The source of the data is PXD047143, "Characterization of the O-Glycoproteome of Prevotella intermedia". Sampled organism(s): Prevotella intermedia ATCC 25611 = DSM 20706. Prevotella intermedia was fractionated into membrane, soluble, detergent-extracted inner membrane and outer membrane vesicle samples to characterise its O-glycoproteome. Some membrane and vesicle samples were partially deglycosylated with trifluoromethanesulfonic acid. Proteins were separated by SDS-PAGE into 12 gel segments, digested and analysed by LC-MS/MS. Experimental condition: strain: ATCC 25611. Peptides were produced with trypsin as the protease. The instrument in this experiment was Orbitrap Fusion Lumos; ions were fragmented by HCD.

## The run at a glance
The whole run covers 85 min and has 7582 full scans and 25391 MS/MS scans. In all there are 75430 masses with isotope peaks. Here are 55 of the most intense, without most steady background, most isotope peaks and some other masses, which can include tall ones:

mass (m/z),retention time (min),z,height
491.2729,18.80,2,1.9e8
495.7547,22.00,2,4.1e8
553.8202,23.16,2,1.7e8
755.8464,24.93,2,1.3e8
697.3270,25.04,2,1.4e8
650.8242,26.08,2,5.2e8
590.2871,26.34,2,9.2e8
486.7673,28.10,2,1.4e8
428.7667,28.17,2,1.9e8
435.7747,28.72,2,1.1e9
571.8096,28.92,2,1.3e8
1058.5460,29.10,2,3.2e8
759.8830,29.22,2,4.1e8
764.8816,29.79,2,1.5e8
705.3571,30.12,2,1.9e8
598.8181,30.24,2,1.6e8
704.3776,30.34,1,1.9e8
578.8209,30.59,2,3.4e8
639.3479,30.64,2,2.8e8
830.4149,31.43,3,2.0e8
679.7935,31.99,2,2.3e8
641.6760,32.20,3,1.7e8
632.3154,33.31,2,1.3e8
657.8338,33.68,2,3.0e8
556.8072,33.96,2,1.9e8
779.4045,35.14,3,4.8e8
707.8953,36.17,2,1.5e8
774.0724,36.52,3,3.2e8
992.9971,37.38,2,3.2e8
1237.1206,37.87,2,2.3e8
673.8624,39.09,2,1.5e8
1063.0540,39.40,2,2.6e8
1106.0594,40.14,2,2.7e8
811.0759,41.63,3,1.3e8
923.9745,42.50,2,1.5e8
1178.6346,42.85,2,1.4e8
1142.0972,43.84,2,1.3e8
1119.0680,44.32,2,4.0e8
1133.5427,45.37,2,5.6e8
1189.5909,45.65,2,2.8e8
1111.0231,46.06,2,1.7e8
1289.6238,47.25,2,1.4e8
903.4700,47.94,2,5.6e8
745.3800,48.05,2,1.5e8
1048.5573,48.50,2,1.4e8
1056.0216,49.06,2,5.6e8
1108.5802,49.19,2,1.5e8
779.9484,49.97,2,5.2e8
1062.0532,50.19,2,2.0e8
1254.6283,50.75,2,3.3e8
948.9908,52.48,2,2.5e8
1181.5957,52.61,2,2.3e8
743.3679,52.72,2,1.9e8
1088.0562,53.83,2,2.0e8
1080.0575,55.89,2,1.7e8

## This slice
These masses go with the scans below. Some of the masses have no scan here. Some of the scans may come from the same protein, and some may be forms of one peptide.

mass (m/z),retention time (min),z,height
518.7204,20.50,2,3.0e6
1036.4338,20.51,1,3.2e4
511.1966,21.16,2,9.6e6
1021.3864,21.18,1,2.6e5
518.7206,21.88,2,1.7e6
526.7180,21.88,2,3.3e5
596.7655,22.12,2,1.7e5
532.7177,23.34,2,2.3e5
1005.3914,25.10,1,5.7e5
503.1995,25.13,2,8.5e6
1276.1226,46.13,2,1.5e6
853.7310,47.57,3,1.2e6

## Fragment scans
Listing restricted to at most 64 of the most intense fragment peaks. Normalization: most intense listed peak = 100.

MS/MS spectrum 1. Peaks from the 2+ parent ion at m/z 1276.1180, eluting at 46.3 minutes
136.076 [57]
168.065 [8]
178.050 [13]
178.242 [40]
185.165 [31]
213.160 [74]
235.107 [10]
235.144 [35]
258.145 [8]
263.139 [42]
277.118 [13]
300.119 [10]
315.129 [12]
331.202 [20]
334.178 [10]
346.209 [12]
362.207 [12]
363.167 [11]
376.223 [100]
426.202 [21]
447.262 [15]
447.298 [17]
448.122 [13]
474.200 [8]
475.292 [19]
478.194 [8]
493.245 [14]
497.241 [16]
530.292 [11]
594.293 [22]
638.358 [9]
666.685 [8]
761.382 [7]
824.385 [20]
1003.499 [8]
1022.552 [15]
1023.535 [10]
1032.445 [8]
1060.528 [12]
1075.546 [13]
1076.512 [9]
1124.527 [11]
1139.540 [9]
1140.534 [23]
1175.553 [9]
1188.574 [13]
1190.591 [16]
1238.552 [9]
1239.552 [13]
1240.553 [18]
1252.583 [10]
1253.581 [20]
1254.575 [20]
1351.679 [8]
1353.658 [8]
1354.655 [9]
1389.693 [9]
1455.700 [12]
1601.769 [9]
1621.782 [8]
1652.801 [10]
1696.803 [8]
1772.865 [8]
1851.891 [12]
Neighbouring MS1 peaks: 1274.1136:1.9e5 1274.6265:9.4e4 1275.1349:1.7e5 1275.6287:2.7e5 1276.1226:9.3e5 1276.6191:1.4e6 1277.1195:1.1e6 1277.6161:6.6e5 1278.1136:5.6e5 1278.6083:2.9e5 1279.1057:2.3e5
Top candidate: LVYVYAQDFTVNGGSLSE(+14.02)TM(+15.99)AQK (35%)
From: Propionyl-CoA carboxylase beta chain (CTM62_01615, A0A2D3L4R1), if the peptide is right
What each peak is: 136.076 (immonium Y) | 185.165 (a_2) | 213.160 (b_2) | 258.145 (y_2-NH3) | 315.129 (internal AQD) | 334.178 (internal VYA) | 346.209 (y_3) | 362.207 (internal VYV) | 363.167 (internal YAQ) | 376.223 (b_3) | 426.202 (internal YVY) | 447.298 (a_4) | 475.292 (b_4) | 478.194 (internal YAQD) | 493.245 (y_4) | 497.241 (internal YVYA) | 530.292 (y_5-CH4SO) | 594.293 (y_5) | 638.358 (b_5) | 824.385 (y_7) | 1252.583 (y_12)

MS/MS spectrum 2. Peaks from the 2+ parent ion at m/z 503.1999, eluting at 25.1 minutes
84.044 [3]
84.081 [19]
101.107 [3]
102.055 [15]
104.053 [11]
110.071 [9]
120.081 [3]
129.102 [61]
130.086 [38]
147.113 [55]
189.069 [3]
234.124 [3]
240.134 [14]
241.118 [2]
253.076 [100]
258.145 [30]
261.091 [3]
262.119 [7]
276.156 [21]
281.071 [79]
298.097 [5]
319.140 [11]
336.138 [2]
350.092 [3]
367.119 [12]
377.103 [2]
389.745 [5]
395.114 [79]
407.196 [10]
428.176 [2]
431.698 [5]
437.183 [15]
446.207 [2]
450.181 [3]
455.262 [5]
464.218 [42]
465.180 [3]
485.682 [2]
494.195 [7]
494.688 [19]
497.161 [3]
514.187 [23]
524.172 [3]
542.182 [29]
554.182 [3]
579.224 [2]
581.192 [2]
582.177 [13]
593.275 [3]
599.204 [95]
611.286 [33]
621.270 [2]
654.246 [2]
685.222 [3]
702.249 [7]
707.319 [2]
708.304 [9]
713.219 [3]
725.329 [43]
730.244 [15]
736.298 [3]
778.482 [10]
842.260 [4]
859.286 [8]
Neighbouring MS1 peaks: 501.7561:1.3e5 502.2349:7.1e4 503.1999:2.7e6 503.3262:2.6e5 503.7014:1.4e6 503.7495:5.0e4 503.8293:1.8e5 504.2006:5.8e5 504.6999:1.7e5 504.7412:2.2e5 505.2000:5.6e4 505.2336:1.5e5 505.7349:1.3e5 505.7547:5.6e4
Top candidate: C(+39.99)HNFGMEK (90%)
From: Propionyl-CoA carboxylase beta chain (CTM62_01615, A0A2D3L4R1)
What each peak is: 84.044 (immonium E-H2O) | 84.081 (immonium K-NH3) | 101.107 (immonium K) | 102.055 (immonium E) | 104.053 (immonium M) | 110.071 (immonium H) | 120.081 (immonium F) | 129.102 (y_1-H2O) | 130.086 (y_1-NH3) | 147.113 (y_1) | 189.069 (internal GM) | 234.124 (internal NF-CO) | 253.076 (a_2) | 258.145 (y_2-H2O) | 261.091 (internal ME) | 262.119 (internal NF) | 276.156 (y_2) | 281.071 (b_2) | 319.140 (internal NFG) | 336.138 (internal FGM) | 367.119 (a_3) | 377.103 (b_3-H2O) | 395.114 (b_3) | 407.196 (y_3) | 431.698 (y_7²⁺) | 446.207 (y_4-H2O) | 450.181 (internal NFGM) | 464.218 (y_4) | 465.180 (internal FGME) | 494.195 (precursor-H2O²⁺) | 494.688 (precursor-NH3²⁺) | 514.187 (a_4) | 524.172 (b_4-H2O) | 542.182 (b_4) | 581.192 (b_5-H2O) | 582.177 (b_5-NH3) | 593.275 (y_5-H2O) | 599.204 (b_5) | 611.286 (y_5) | 702.249 (a_6) | 707.319 (y_6-H2O) | 708.304 (y_6-NH3) | 713.219 (b_6-NH3) | 725.329 (y_6) | 730.244 (b_6) | 842.260 (b_7-NH3) | 859.286 (b_7)

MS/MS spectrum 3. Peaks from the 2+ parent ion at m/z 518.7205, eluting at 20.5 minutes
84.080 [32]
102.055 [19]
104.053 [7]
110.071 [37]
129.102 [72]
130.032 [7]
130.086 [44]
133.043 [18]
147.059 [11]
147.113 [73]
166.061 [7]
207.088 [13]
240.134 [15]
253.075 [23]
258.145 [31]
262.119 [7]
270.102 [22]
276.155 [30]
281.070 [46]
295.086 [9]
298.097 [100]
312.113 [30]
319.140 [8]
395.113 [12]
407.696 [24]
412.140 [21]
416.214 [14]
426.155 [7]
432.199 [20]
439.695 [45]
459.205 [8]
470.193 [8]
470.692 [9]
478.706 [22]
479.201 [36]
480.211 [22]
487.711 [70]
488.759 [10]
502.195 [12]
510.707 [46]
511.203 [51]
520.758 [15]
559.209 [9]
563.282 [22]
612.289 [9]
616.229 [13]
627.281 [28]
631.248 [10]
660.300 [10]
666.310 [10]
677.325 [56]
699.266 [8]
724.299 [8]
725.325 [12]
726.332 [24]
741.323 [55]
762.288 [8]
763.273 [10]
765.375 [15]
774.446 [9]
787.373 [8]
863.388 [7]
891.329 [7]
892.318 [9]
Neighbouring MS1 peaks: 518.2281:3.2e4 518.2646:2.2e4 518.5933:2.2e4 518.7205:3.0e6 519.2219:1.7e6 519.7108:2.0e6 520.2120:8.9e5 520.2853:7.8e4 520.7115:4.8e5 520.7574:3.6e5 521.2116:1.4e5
Compared with scan 2, the neutral mass is about 31.04 Da heavier. Shared peaks include that scan's y_1, y_2 and y_6. Shifted by that mass: scan 2's b_2 to 312.113, b_3 to 426.155.
Top candidate: C(+71.04)HNFGMEK (50%)
From: Propionyl-CoA carboxylase beta chain (CTM62_01615, A0A2D3L4R1), if the peptide is right
What each peak is: 84.080 (immonium K-NH3) | 102.055 (immonium E) | 104.053 (immonium M) | 110.071 (immonium H) | 129.102 (y_1-H2O) | 130.086 (y_1-NH3) | 147.059 (a_1) | 147.113 (y_1) | 258.145 (y_2-H2O) | 276.155 (y_2) | 312.113 (b_2) | 426.155 (b_3) | 725.325 (y_6)

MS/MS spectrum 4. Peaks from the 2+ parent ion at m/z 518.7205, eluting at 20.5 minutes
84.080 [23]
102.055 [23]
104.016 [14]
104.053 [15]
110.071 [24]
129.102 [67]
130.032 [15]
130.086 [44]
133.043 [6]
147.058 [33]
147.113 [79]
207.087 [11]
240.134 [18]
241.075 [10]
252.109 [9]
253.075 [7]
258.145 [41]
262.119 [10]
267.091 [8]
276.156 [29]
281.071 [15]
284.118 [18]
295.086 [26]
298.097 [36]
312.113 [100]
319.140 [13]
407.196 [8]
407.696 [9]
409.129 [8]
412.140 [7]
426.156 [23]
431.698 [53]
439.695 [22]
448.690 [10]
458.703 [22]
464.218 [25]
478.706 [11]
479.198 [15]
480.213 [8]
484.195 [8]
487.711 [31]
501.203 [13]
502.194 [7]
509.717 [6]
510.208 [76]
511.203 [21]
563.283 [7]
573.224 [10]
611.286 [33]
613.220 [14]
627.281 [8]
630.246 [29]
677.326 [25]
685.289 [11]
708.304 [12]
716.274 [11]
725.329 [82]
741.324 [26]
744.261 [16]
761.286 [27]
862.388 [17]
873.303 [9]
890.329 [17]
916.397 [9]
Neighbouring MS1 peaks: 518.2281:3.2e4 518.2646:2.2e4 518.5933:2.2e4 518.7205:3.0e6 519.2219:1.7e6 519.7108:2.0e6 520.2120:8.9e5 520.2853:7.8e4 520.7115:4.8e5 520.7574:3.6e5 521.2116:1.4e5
Compared with scan 2, the neutral mass is about 31.04 Da heavier. Shared peaks include that scan's y_1, y_2, y_3, y_4, y_5, y_6 and y_7²⁺. Moved by the same mass: scan 2's b_2 to 312.113, b_3 to 426.156, b_4 to 573.224, b_5 to 630.246, b_6 to 761.286.
Top candidate: C(+71.04)HNFGMEK (90%)
From: Propionyl-CoA carboxylase beta chain (CTM62_01615, A0A2D3L4R1)
What each peak is: 84.080 (immonium K-NH3) | 102.055 (immonium E) | 104.053 (immonium M) | 110.071 (immonium H) | 129.102 (y_1-H2O) | 130.086 (y_1-NH3) | 147.058 (a_1) | 147.113 (y_1) | 252.109 (internal HN) | 258.145 (y_2-H2O) | 262.119 (internal NF) | 276.156 (y_2) | 284.118 (a_2) | 312.113 (b_2) | 319.140 (internal NFG) | 407.196 (y_3) | 409.129 (b_3-NH3) | 426.156 (b_3) | 431.698 (y_7²⁺) | 464.218 (y_4) | 509.717 (precursor-H2O²⁺) | 510.208 (precursor-NH3²⁺) | 573.224 (b_4) | 611.286 (y_5) | 613.220 (b_5-NH3) | 630.246 (b_5) | 708.304 (y_6-NH3) | 725.329 (y_6) | 744.261 (b_6-NH3) | 761.286 (b_6) | 862.388 (y_7) | 873.303 (b_7-NH3) | 890.329 (b_7)

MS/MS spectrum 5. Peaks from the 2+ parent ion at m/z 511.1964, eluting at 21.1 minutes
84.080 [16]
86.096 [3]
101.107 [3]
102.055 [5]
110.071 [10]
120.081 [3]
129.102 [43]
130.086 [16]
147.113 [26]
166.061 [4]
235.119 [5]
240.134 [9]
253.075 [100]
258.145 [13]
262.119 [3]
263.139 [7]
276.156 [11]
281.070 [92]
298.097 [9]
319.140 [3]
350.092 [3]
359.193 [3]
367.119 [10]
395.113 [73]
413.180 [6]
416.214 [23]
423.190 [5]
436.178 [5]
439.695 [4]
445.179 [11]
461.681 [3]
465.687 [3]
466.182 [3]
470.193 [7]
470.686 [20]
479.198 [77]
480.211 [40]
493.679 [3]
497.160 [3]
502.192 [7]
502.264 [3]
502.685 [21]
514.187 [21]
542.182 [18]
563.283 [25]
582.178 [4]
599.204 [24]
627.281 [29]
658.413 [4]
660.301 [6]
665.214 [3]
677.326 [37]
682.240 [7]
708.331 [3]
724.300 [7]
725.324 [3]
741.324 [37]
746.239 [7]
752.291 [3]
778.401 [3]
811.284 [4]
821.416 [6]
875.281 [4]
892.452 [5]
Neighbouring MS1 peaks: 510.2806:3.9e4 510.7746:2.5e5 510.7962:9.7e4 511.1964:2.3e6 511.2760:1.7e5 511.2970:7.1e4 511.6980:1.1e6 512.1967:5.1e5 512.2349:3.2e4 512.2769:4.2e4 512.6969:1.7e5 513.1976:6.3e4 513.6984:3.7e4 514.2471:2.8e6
Against scan 2, this peptide measures about 15.99 Da heavier. Shared peaks include scan 2's b_2, b_3, b_4, b_5, y_1 and y_2. Shifted by that mass: scan 2's b_6 to 746.239, b_7 to 875.281, y_3 to 423.190, y_4 to 480.211, y_5 to 627.281.
Top candidate: C(+39.99)HNFGM(+15.99)EK (90%)
From: Propionyl-CoA carboxylase beta chain (CTM62_01615, A0A2D3L4R1)
What each peak is: 84.080 (immonium K-NH3) | 101.107 (immonium K) | 102.055 (immonium E) | 110.071 (immonium H) | 120.081 (immonium F) | 129.102 (y_1-H2O) | 130.086 (y_1-NH3) | 147.113 (y_1) | 253.075 (a_2) | 258.145 (y_2-H2O) | 262.119 (internal NF) | 276.156 (y_2) | 281.070 (b_2) | 319.140 (internal NFG) | 359.193 (y_3-CH4SO) | 367.119 (a_3) | 395.113 (b_3) | 416.214 (y_4-CH4SO) | 423.190 (y_3) | 439.695 (y_7²⁺) | 479.198 (precursor-CH4SO²⁺) | 480.211 (y_4) | 502.192 (precursor-H2O²⁺) | 502.685 (precursor-NH3²⁺) | 514.187 (a_4) | 542.182 (b_4) | 563.283 (y_5-CH4SO) | 582.178 (b_5-NH3) | 599.204 (b_5) | 627.281 (y_5) | 677.326 (y_6-CH4SO) | 682.240 (b_6-CH4SO) | 724.300 (y_6-NH3) | 741.324 (y_6) | 746.239 (b_6) | 811.284 (b_7-CH4SO) | 875.281 (b_7)

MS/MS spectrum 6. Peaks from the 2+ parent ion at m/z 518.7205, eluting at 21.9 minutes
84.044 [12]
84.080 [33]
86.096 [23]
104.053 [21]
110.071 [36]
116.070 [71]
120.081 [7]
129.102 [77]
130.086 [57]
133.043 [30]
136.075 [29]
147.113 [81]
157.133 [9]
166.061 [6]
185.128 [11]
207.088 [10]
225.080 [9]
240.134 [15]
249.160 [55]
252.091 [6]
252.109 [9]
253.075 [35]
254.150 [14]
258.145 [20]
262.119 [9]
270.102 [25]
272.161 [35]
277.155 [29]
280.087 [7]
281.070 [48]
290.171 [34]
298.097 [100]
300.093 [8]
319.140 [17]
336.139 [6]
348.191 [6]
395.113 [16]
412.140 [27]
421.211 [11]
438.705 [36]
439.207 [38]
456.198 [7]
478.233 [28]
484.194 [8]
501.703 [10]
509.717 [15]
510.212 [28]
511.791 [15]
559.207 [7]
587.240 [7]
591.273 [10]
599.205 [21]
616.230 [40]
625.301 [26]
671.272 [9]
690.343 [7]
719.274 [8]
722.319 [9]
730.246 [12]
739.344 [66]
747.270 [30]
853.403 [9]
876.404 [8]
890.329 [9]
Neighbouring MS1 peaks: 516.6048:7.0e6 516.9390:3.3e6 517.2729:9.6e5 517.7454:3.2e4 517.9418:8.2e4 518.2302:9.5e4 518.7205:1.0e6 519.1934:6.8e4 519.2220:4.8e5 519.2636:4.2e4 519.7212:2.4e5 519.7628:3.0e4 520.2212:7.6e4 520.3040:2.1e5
Top candidate: C(+57.02)HNFGME(+14.02)K (90%)
From: Propionyl-CoA carboxylase beta chain (CTM62_01615, A0A2D3L4R1)
What each peak is: 84.080 (immonium K-NH3) | 104.053 (immonium M) | 110.071 (immonium H) | 120.081 (immonium F) | 129.102 (y_1-H2O) | 130.086 (y_1-NH3) | 133.043 (a_1) | 147.113 (y_1) | 252.109 (internal HN) | 262.119 (internal NF) | 270.102 (a_2) | 272.161 (y_2-H2O) | 280.087 (b_2-H2O) | 290.171 (y_2) | 298.097 (b_2) | 319.140 (internal NFG) | 336.139 (internal FGM) | 395.113 (b_3-NH3) | 412.140 (b_3) | 421.211 (y_3) | 438.705 (y_7²⁺) | 439.207 (y_7²⁺ M+1) | 456.198 (internal HNFG) | 478.233 (y_4) | 509.717 (precursor-H2O²⁺) | 510.212 (precursor-NH3²⁺) | 559.207 (b_4) | 599.205 (b_5-NH3) | 616.230 (b_5) | 625.301 (y_5) | 719.274 (a_6) | 722.319 (y_6-NH3) | 730.246 (b_6-NH3) | 739.344 (y_6) | 747.270 (b_6) | 876.404 (y_7) | 890.329 (b_7)

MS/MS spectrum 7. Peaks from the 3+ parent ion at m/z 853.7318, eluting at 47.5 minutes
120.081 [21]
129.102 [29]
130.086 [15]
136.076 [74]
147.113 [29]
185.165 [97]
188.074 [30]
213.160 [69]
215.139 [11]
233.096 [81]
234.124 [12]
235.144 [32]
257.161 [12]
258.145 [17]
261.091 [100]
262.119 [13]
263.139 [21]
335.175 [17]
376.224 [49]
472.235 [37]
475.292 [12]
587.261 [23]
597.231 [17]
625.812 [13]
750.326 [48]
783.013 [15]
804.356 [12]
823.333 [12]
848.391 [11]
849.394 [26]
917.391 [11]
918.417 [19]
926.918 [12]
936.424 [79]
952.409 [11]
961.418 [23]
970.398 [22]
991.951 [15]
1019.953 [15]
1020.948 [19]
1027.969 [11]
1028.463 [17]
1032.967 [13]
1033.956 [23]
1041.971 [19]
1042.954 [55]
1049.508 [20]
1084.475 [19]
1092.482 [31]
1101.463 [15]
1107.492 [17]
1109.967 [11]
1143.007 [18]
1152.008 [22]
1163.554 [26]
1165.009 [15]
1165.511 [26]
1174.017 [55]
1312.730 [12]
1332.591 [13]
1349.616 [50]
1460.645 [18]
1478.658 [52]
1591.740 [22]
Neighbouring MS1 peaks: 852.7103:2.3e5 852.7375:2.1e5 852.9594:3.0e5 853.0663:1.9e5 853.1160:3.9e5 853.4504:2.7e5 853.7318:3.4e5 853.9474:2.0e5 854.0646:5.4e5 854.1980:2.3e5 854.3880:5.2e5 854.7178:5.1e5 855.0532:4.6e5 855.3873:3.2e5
Top candidate: LVYVYAQDFTVNGGSLSETMAQK, carrying a potassium ion in place of a proton (+37.956 Da) at an undetermined site (40%)
From: Propionyl-CoA carboxylase beta chain (CTM62_01615, A0A2D3L4R1), if the peptide is right
What each peak is: 120.081 (immonium F) | 129.102 (y_1-H2O) | 130.086 (y_1-NH3) | 136.076 (immonium Y) | 147.113 (y_1) | 185.165 (a_2) | 213.160 (b_2) | 257.161 (y_2-H2O) | 258.145 (y_2-NH3) | 376.224 (b_3) | 475.292 (b_4) | 783.013 (y_21³⁺) | 804.356 (y_15²⁺) | 917.391 (y_17-NH3²⁺) | 952.409 (y_18-H2O²⁺) | 961.418 (y_18²⁺) | 1033.956 (y_19-H2O²⁺) | 1042.954 (y_19²⁺) | 1092.482 (y_20²⁺) | 1165.009 (y_21-H2O²⁺) | 1165.511 (y_21-NH3²⁺) | 1174.017 (y_21²⁺) | 1460.645 (y_14)

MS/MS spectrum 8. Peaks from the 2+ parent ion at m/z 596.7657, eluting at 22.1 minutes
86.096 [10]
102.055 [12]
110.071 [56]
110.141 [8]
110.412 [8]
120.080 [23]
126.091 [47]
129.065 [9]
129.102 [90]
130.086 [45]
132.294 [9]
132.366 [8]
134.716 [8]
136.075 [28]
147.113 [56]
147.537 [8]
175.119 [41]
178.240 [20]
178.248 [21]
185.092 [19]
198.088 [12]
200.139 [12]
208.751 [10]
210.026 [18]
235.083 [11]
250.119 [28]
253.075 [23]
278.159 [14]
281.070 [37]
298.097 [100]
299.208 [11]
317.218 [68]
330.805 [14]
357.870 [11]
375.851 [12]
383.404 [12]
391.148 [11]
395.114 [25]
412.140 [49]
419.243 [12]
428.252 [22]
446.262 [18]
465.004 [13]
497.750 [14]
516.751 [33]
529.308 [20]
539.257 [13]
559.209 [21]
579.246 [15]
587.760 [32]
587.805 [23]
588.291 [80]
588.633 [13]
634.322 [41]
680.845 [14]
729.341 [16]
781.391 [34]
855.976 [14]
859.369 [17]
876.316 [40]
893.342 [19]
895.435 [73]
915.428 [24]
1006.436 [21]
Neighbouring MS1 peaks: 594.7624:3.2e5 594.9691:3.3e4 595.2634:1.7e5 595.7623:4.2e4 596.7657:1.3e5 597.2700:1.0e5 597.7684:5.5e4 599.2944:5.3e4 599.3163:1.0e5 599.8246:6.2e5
Relative to scan 6, this peptide measures about 156.09 Da heavier. Recurring here: scan 6's b_2, b_3, b_4 and y_1. Shifted by that mass, divided by the ion's charge: that scan's y_2 to 446.262 (y_3 here), y_4 to 634.322 (y_5 here), y_5 to 781.391 (y_6 here), y_6 to 895.435 (y_7 here), y_7²⁺ to 516.751 (y_8²⁺ here).
Top candidate: C(+57.02)HNFGMEK(+42.01)K (90%)
From: Propionyl-CoA carboxylase beta chain (CTM62_01615, A0A2D3L4R1)
What each peak is: 102.055 (immonium E) | 110.071 (immonium H) | 120.080 (immonium F) | 126.091 (immonium K(ac)-NH3) | 129.102 (y_1-H2O) | 130.086 (y_1-NH3) | 147.113 (y_1) | 298.097 (b_2) | 299.208 (y_2-H2O) | 317.218 (y_2) | 395.114 (b_3-NH3) | 412.140 (b_3) | 428.252 (y_3-H2O) | 446.262 (y_3) | 516.751 (y_8²⁺) | 559.209 (b_4) | 587.760 (precursor-H2O²⁺) | 634.322 (y_5) | 781.391 (y_6) | 876.316 (b_7) | 895.435 (y_7)

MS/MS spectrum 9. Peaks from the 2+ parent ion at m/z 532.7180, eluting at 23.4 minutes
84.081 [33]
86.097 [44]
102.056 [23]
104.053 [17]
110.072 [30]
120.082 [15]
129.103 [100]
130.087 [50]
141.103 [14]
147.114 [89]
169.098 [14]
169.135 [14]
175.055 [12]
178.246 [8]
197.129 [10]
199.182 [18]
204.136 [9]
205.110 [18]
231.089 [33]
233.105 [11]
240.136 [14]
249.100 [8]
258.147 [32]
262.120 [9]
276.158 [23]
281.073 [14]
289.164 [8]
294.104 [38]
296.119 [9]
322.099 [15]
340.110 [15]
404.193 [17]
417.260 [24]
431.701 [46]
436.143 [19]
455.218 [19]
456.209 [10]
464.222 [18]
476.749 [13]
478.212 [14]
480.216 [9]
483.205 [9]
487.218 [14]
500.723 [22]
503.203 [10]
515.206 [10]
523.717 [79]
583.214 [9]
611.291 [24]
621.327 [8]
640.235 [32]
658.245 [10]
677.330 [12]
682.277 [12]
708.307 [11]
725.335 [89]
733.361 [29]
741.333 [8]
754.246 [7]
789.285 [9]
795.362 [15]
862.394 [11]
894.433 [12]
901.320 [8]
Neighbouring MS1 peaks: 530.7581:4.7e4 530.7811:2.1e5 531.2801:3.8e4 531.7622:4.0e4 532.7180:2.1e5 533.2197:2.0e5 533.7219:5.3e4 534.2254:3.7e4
Against scan 4, the neutral mass is about 27.99 Da heavier. The peaks in common include scan 4's y_1, y_2, y_4, y_5, y_6, y_7 and y_7²⁺. Shifted by that mass: scan 4's b_2 to 340.110, b_5 to 658.245, b_6 to 789.285.
Top candidate: (+42.01)-C(+57.02)HNFGMEK (90%)
From: Propionyl-CoA carboxylase beta chain (CTM62_01615, A0A2D3L4R1)
What each peak is: 84.081 (immonium K-NH3) | 102.056 (immonium E) | 104.053 (immonium M) | 110.072 (immonium H) | 120.082 (immonium F) | 129.103 (y_1-H2O) | 130.087 (y_1-NH3) | 147.114 (y_1) | 175.055 (a_1) | 258.147 (y_2-H2O) | 262.120 (internal NF) | 276.158 (y_2) | 322.099 (b_2-H2O) | 340.110 (b_2) | 431.701 (y_7²⁺) | 436.143 (b_3-H2O) | 464.222 (y_4) | 523.717 (precursor-H2O²⁺) | 583.214 (b_4-H2O) | 611.291 (y_5) | 640.235 (b_5-H2O) | 658.245 (b_5) | 708.307 (y_6-NH3) | 725.335 (y_6) | 789.285 (b_6) | 862.394 (y_7)

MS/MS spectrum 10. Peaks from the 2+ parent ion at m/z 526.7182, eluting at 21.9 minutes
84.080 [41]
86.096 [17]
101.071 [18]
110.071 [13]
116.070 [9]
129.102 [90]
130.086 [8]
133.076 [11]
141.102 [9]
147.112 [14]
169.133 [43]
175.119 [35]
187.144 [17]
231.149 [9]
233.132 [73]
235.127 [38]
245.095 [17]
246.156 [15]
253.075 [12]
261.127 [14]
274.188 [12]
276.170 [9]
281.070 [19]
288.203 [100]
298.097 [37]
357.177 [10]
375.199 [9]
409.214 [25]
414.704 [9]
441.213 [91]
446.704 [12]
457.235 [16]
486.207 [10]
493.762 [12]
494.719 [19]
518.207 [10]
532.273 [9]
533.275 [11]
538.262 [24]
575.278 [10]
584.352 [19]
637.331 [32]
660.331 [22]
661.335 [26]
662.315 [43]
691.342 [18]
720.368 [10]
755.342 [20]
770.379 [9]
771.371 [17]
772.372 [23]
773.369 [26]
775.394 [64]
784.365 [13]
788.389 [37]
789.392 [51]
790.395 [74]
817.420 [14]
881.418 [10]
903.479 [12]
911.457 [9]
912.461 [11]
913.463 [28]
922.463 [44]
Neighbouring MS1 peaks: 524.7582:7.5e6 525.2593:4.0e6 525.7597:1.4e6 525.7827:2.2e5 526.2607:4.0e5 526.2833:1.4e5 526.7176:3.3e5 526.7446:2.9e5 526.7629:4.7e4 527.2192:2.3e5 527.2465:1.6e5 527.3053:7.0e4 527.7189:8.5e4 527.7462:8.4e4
Top candidate: C(+57.02)HNFGM(+15.99)E(+14.02)K (35%)
From: Propionyl-CoA carboxylase beta chain (CTM62_01615, A0A2D3L4R1), if the peptide is right
What each peak is: 84.080 (immonium K-NH3) | 110.071 (immonium H) | 129.102 (y_1-H2O) | 130.086 (y_1-NH3) | 147.112 (y_1) | 298.097 (b_2) | 414.704 (y_7-CH4SO²⁺) | 446.704 (y_7²⁺) | 494.719 (precursor-CH4SO²⁺) | 518.207 (precursor-NH3²⁺) | 691.342 (y_6-CH4SO) | 755.342 (y_6)

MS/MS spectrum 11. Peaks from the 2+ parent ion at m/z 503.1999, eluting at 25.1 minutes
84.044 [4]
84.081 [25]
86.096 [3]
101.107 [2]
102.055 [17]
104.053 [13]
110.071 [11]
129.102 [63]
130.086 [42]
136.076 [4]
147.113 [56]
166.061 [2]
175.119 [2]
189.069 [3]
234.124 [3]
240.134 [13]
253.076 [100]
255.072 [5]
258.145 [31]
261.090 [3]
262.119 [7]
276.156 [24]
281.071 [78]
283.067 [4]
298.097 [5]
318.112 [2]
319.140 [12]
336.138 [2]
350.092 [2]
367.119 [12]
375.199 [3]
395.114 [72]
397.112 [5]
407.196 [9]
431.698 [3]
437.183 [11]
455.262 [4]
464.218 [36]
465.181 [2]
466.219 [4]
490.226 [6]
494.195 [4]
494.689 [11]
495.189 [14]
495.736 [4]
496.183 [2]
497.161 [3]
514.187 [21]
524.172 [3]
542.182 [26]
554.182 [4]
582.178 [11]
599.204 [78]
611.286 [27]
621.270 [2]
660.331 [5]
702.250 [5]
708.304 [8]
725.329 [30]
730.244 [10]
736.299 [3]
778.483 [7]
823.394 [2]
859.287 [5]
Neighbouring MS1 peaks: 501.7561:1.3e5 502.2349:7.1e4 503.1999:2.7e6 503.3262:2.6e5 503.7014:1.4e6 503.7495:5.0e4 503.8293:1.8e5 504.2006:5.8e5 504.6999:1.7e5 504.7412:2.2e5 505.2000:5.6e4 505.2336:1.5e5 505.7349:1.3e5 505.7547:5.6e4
Same precursor as scan 2 and at about the same time. Shared peaks include scan 2's b_7, y_1, y_2, y_3, y_4, y_5, y_6 and y_7²⁺.
Top candidate: C(+39.99)HNFGMEK (90%)
From: Propionyl-CoA carboxylase beta chain (CTM62_01615, A0A2D3L4R1)
What each peak is: 84.044 (immonium E-H2O) | 84.081 (immonium K-NH3) | 101.107 (immonium K) | 102.055 (immonium E) | 104.053 (immonium M) | 110.071 (immonium H) | 129.102 (y_1-H2O) | 130.086 (y_1-NH3) | 147.113 (y_1) | 189.069 (internal GM) | 234.124 (internal NF-CO) | 253.076 (a_2) | 258.145 (y_2-H2O) | 261.090 (internal ME) | 262.119 (internal NF) | 276.156 (y_2) | 281.071 (b_2) | 318.112 (internal GME) | 319.140 (internal NFG) | 336.138 (internal FGM) | 367.119 (a_3) | 395.114 (b_3) | 407.196 (y_3) | 431.698 (y_7²⁺) | 464.218 (y_4) | 465.181 (internal FGME) | 494.195 (precursor-H2O²⁺) | 494.689 (precursor-NH3²⁺) | 495.189 (precursor-NH3²⁺ M+1) | 514.187 (a_4) | 524.172 (b_4-H2O) | 542.182 (b_4) | 582.178 (b_5-NH3) | 599.204 (b_5) | 611.286 (y_5) | 702.250 (a_6) | 708.304 (y_6-NH3) | 725.329 (y_6) | 730.244 (b_6) | 859.287 (b_7)

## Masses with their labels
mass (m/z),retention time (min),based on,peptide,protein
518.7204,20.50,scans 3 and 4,C(+71.04)HNFGMEK,Propionyl-CoA carboxylase beta chain (A0A2D3L4R1)
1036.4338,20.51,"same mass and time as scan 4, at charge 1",C(+71.04)HNFGMEK,Propionyl-CoA carboxylase beta chain (A0A2D3L4R1)
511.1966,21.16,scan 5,C(+39.99)HNFGM(+15.99)EK,Propionyl-CoA carboxylase beta chain (A0A2D3L4R1)
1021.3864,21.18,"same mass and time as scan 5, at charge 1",C(+39.99)HNFGM(+15.99)EK,Propionyl-CoA carboxylase beta chain (A0A2D3L4R1)
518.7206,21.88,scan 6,C(+57.02)HNFGME(+14.02)K,Propionyl-CoA carboxylase beta chain (A0A2D3L4R1)
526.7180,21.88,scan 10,C(+57.02)HNFGM(+15.99)E(+14.02)K (only a guess),"Propionyl-CoA carboxylase beta chain (A0A2D3L4R1), if the peptide is right"
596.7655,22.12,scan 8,C(+57.02)HNFGMEK(+42.01)K,Propionyl-CoA carboxylase beta chain (A0A2D3L4R1)
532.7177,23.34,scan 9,(+42.01)-C(+57.02)HNFGMEK,Propionyl-CoA carboxylase beta chain (A0A2D3L4R1)
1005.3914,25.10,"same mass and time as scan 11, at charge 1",C(+39.99)HNFGMEK,Propionyl-CoA carboxylase beta chain (A0A2D3L4R1)
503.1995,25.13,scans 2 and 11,C(+39.99)HNFGMEK,Propionyl-CoA carboxylase beta chain (A0A2D3L4R1)
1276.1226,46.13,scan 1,LVYVYAQDFTVNGGSLSE(+14.02)TM(+15.99)AQK (only a guess),"Propionyl-CoA carboxylase beta chain (A0A2D3L4R1), if the peptide is right"
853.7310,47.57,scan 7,"LVYVYAQDFTVNGGSLSETMAQK and a potassium ion in place of a proton (+37.956 Da), position not fixed by the fragments (only a guess)","Propionyl-CoA carboxylase beta chain (A0A2D3L4R1), if the peptide is right"

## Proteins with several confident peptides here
- Scans 2, 4, 5, 6, 8, 9 and 11: 2 peptides of Propionyl-CoA carboxylase beta chain (CTM62_01615, A0A2D3L4R1). These scans cover residues 62-70 of its 521 residues. Scans 1, 3, 7 and 10 may belong here too.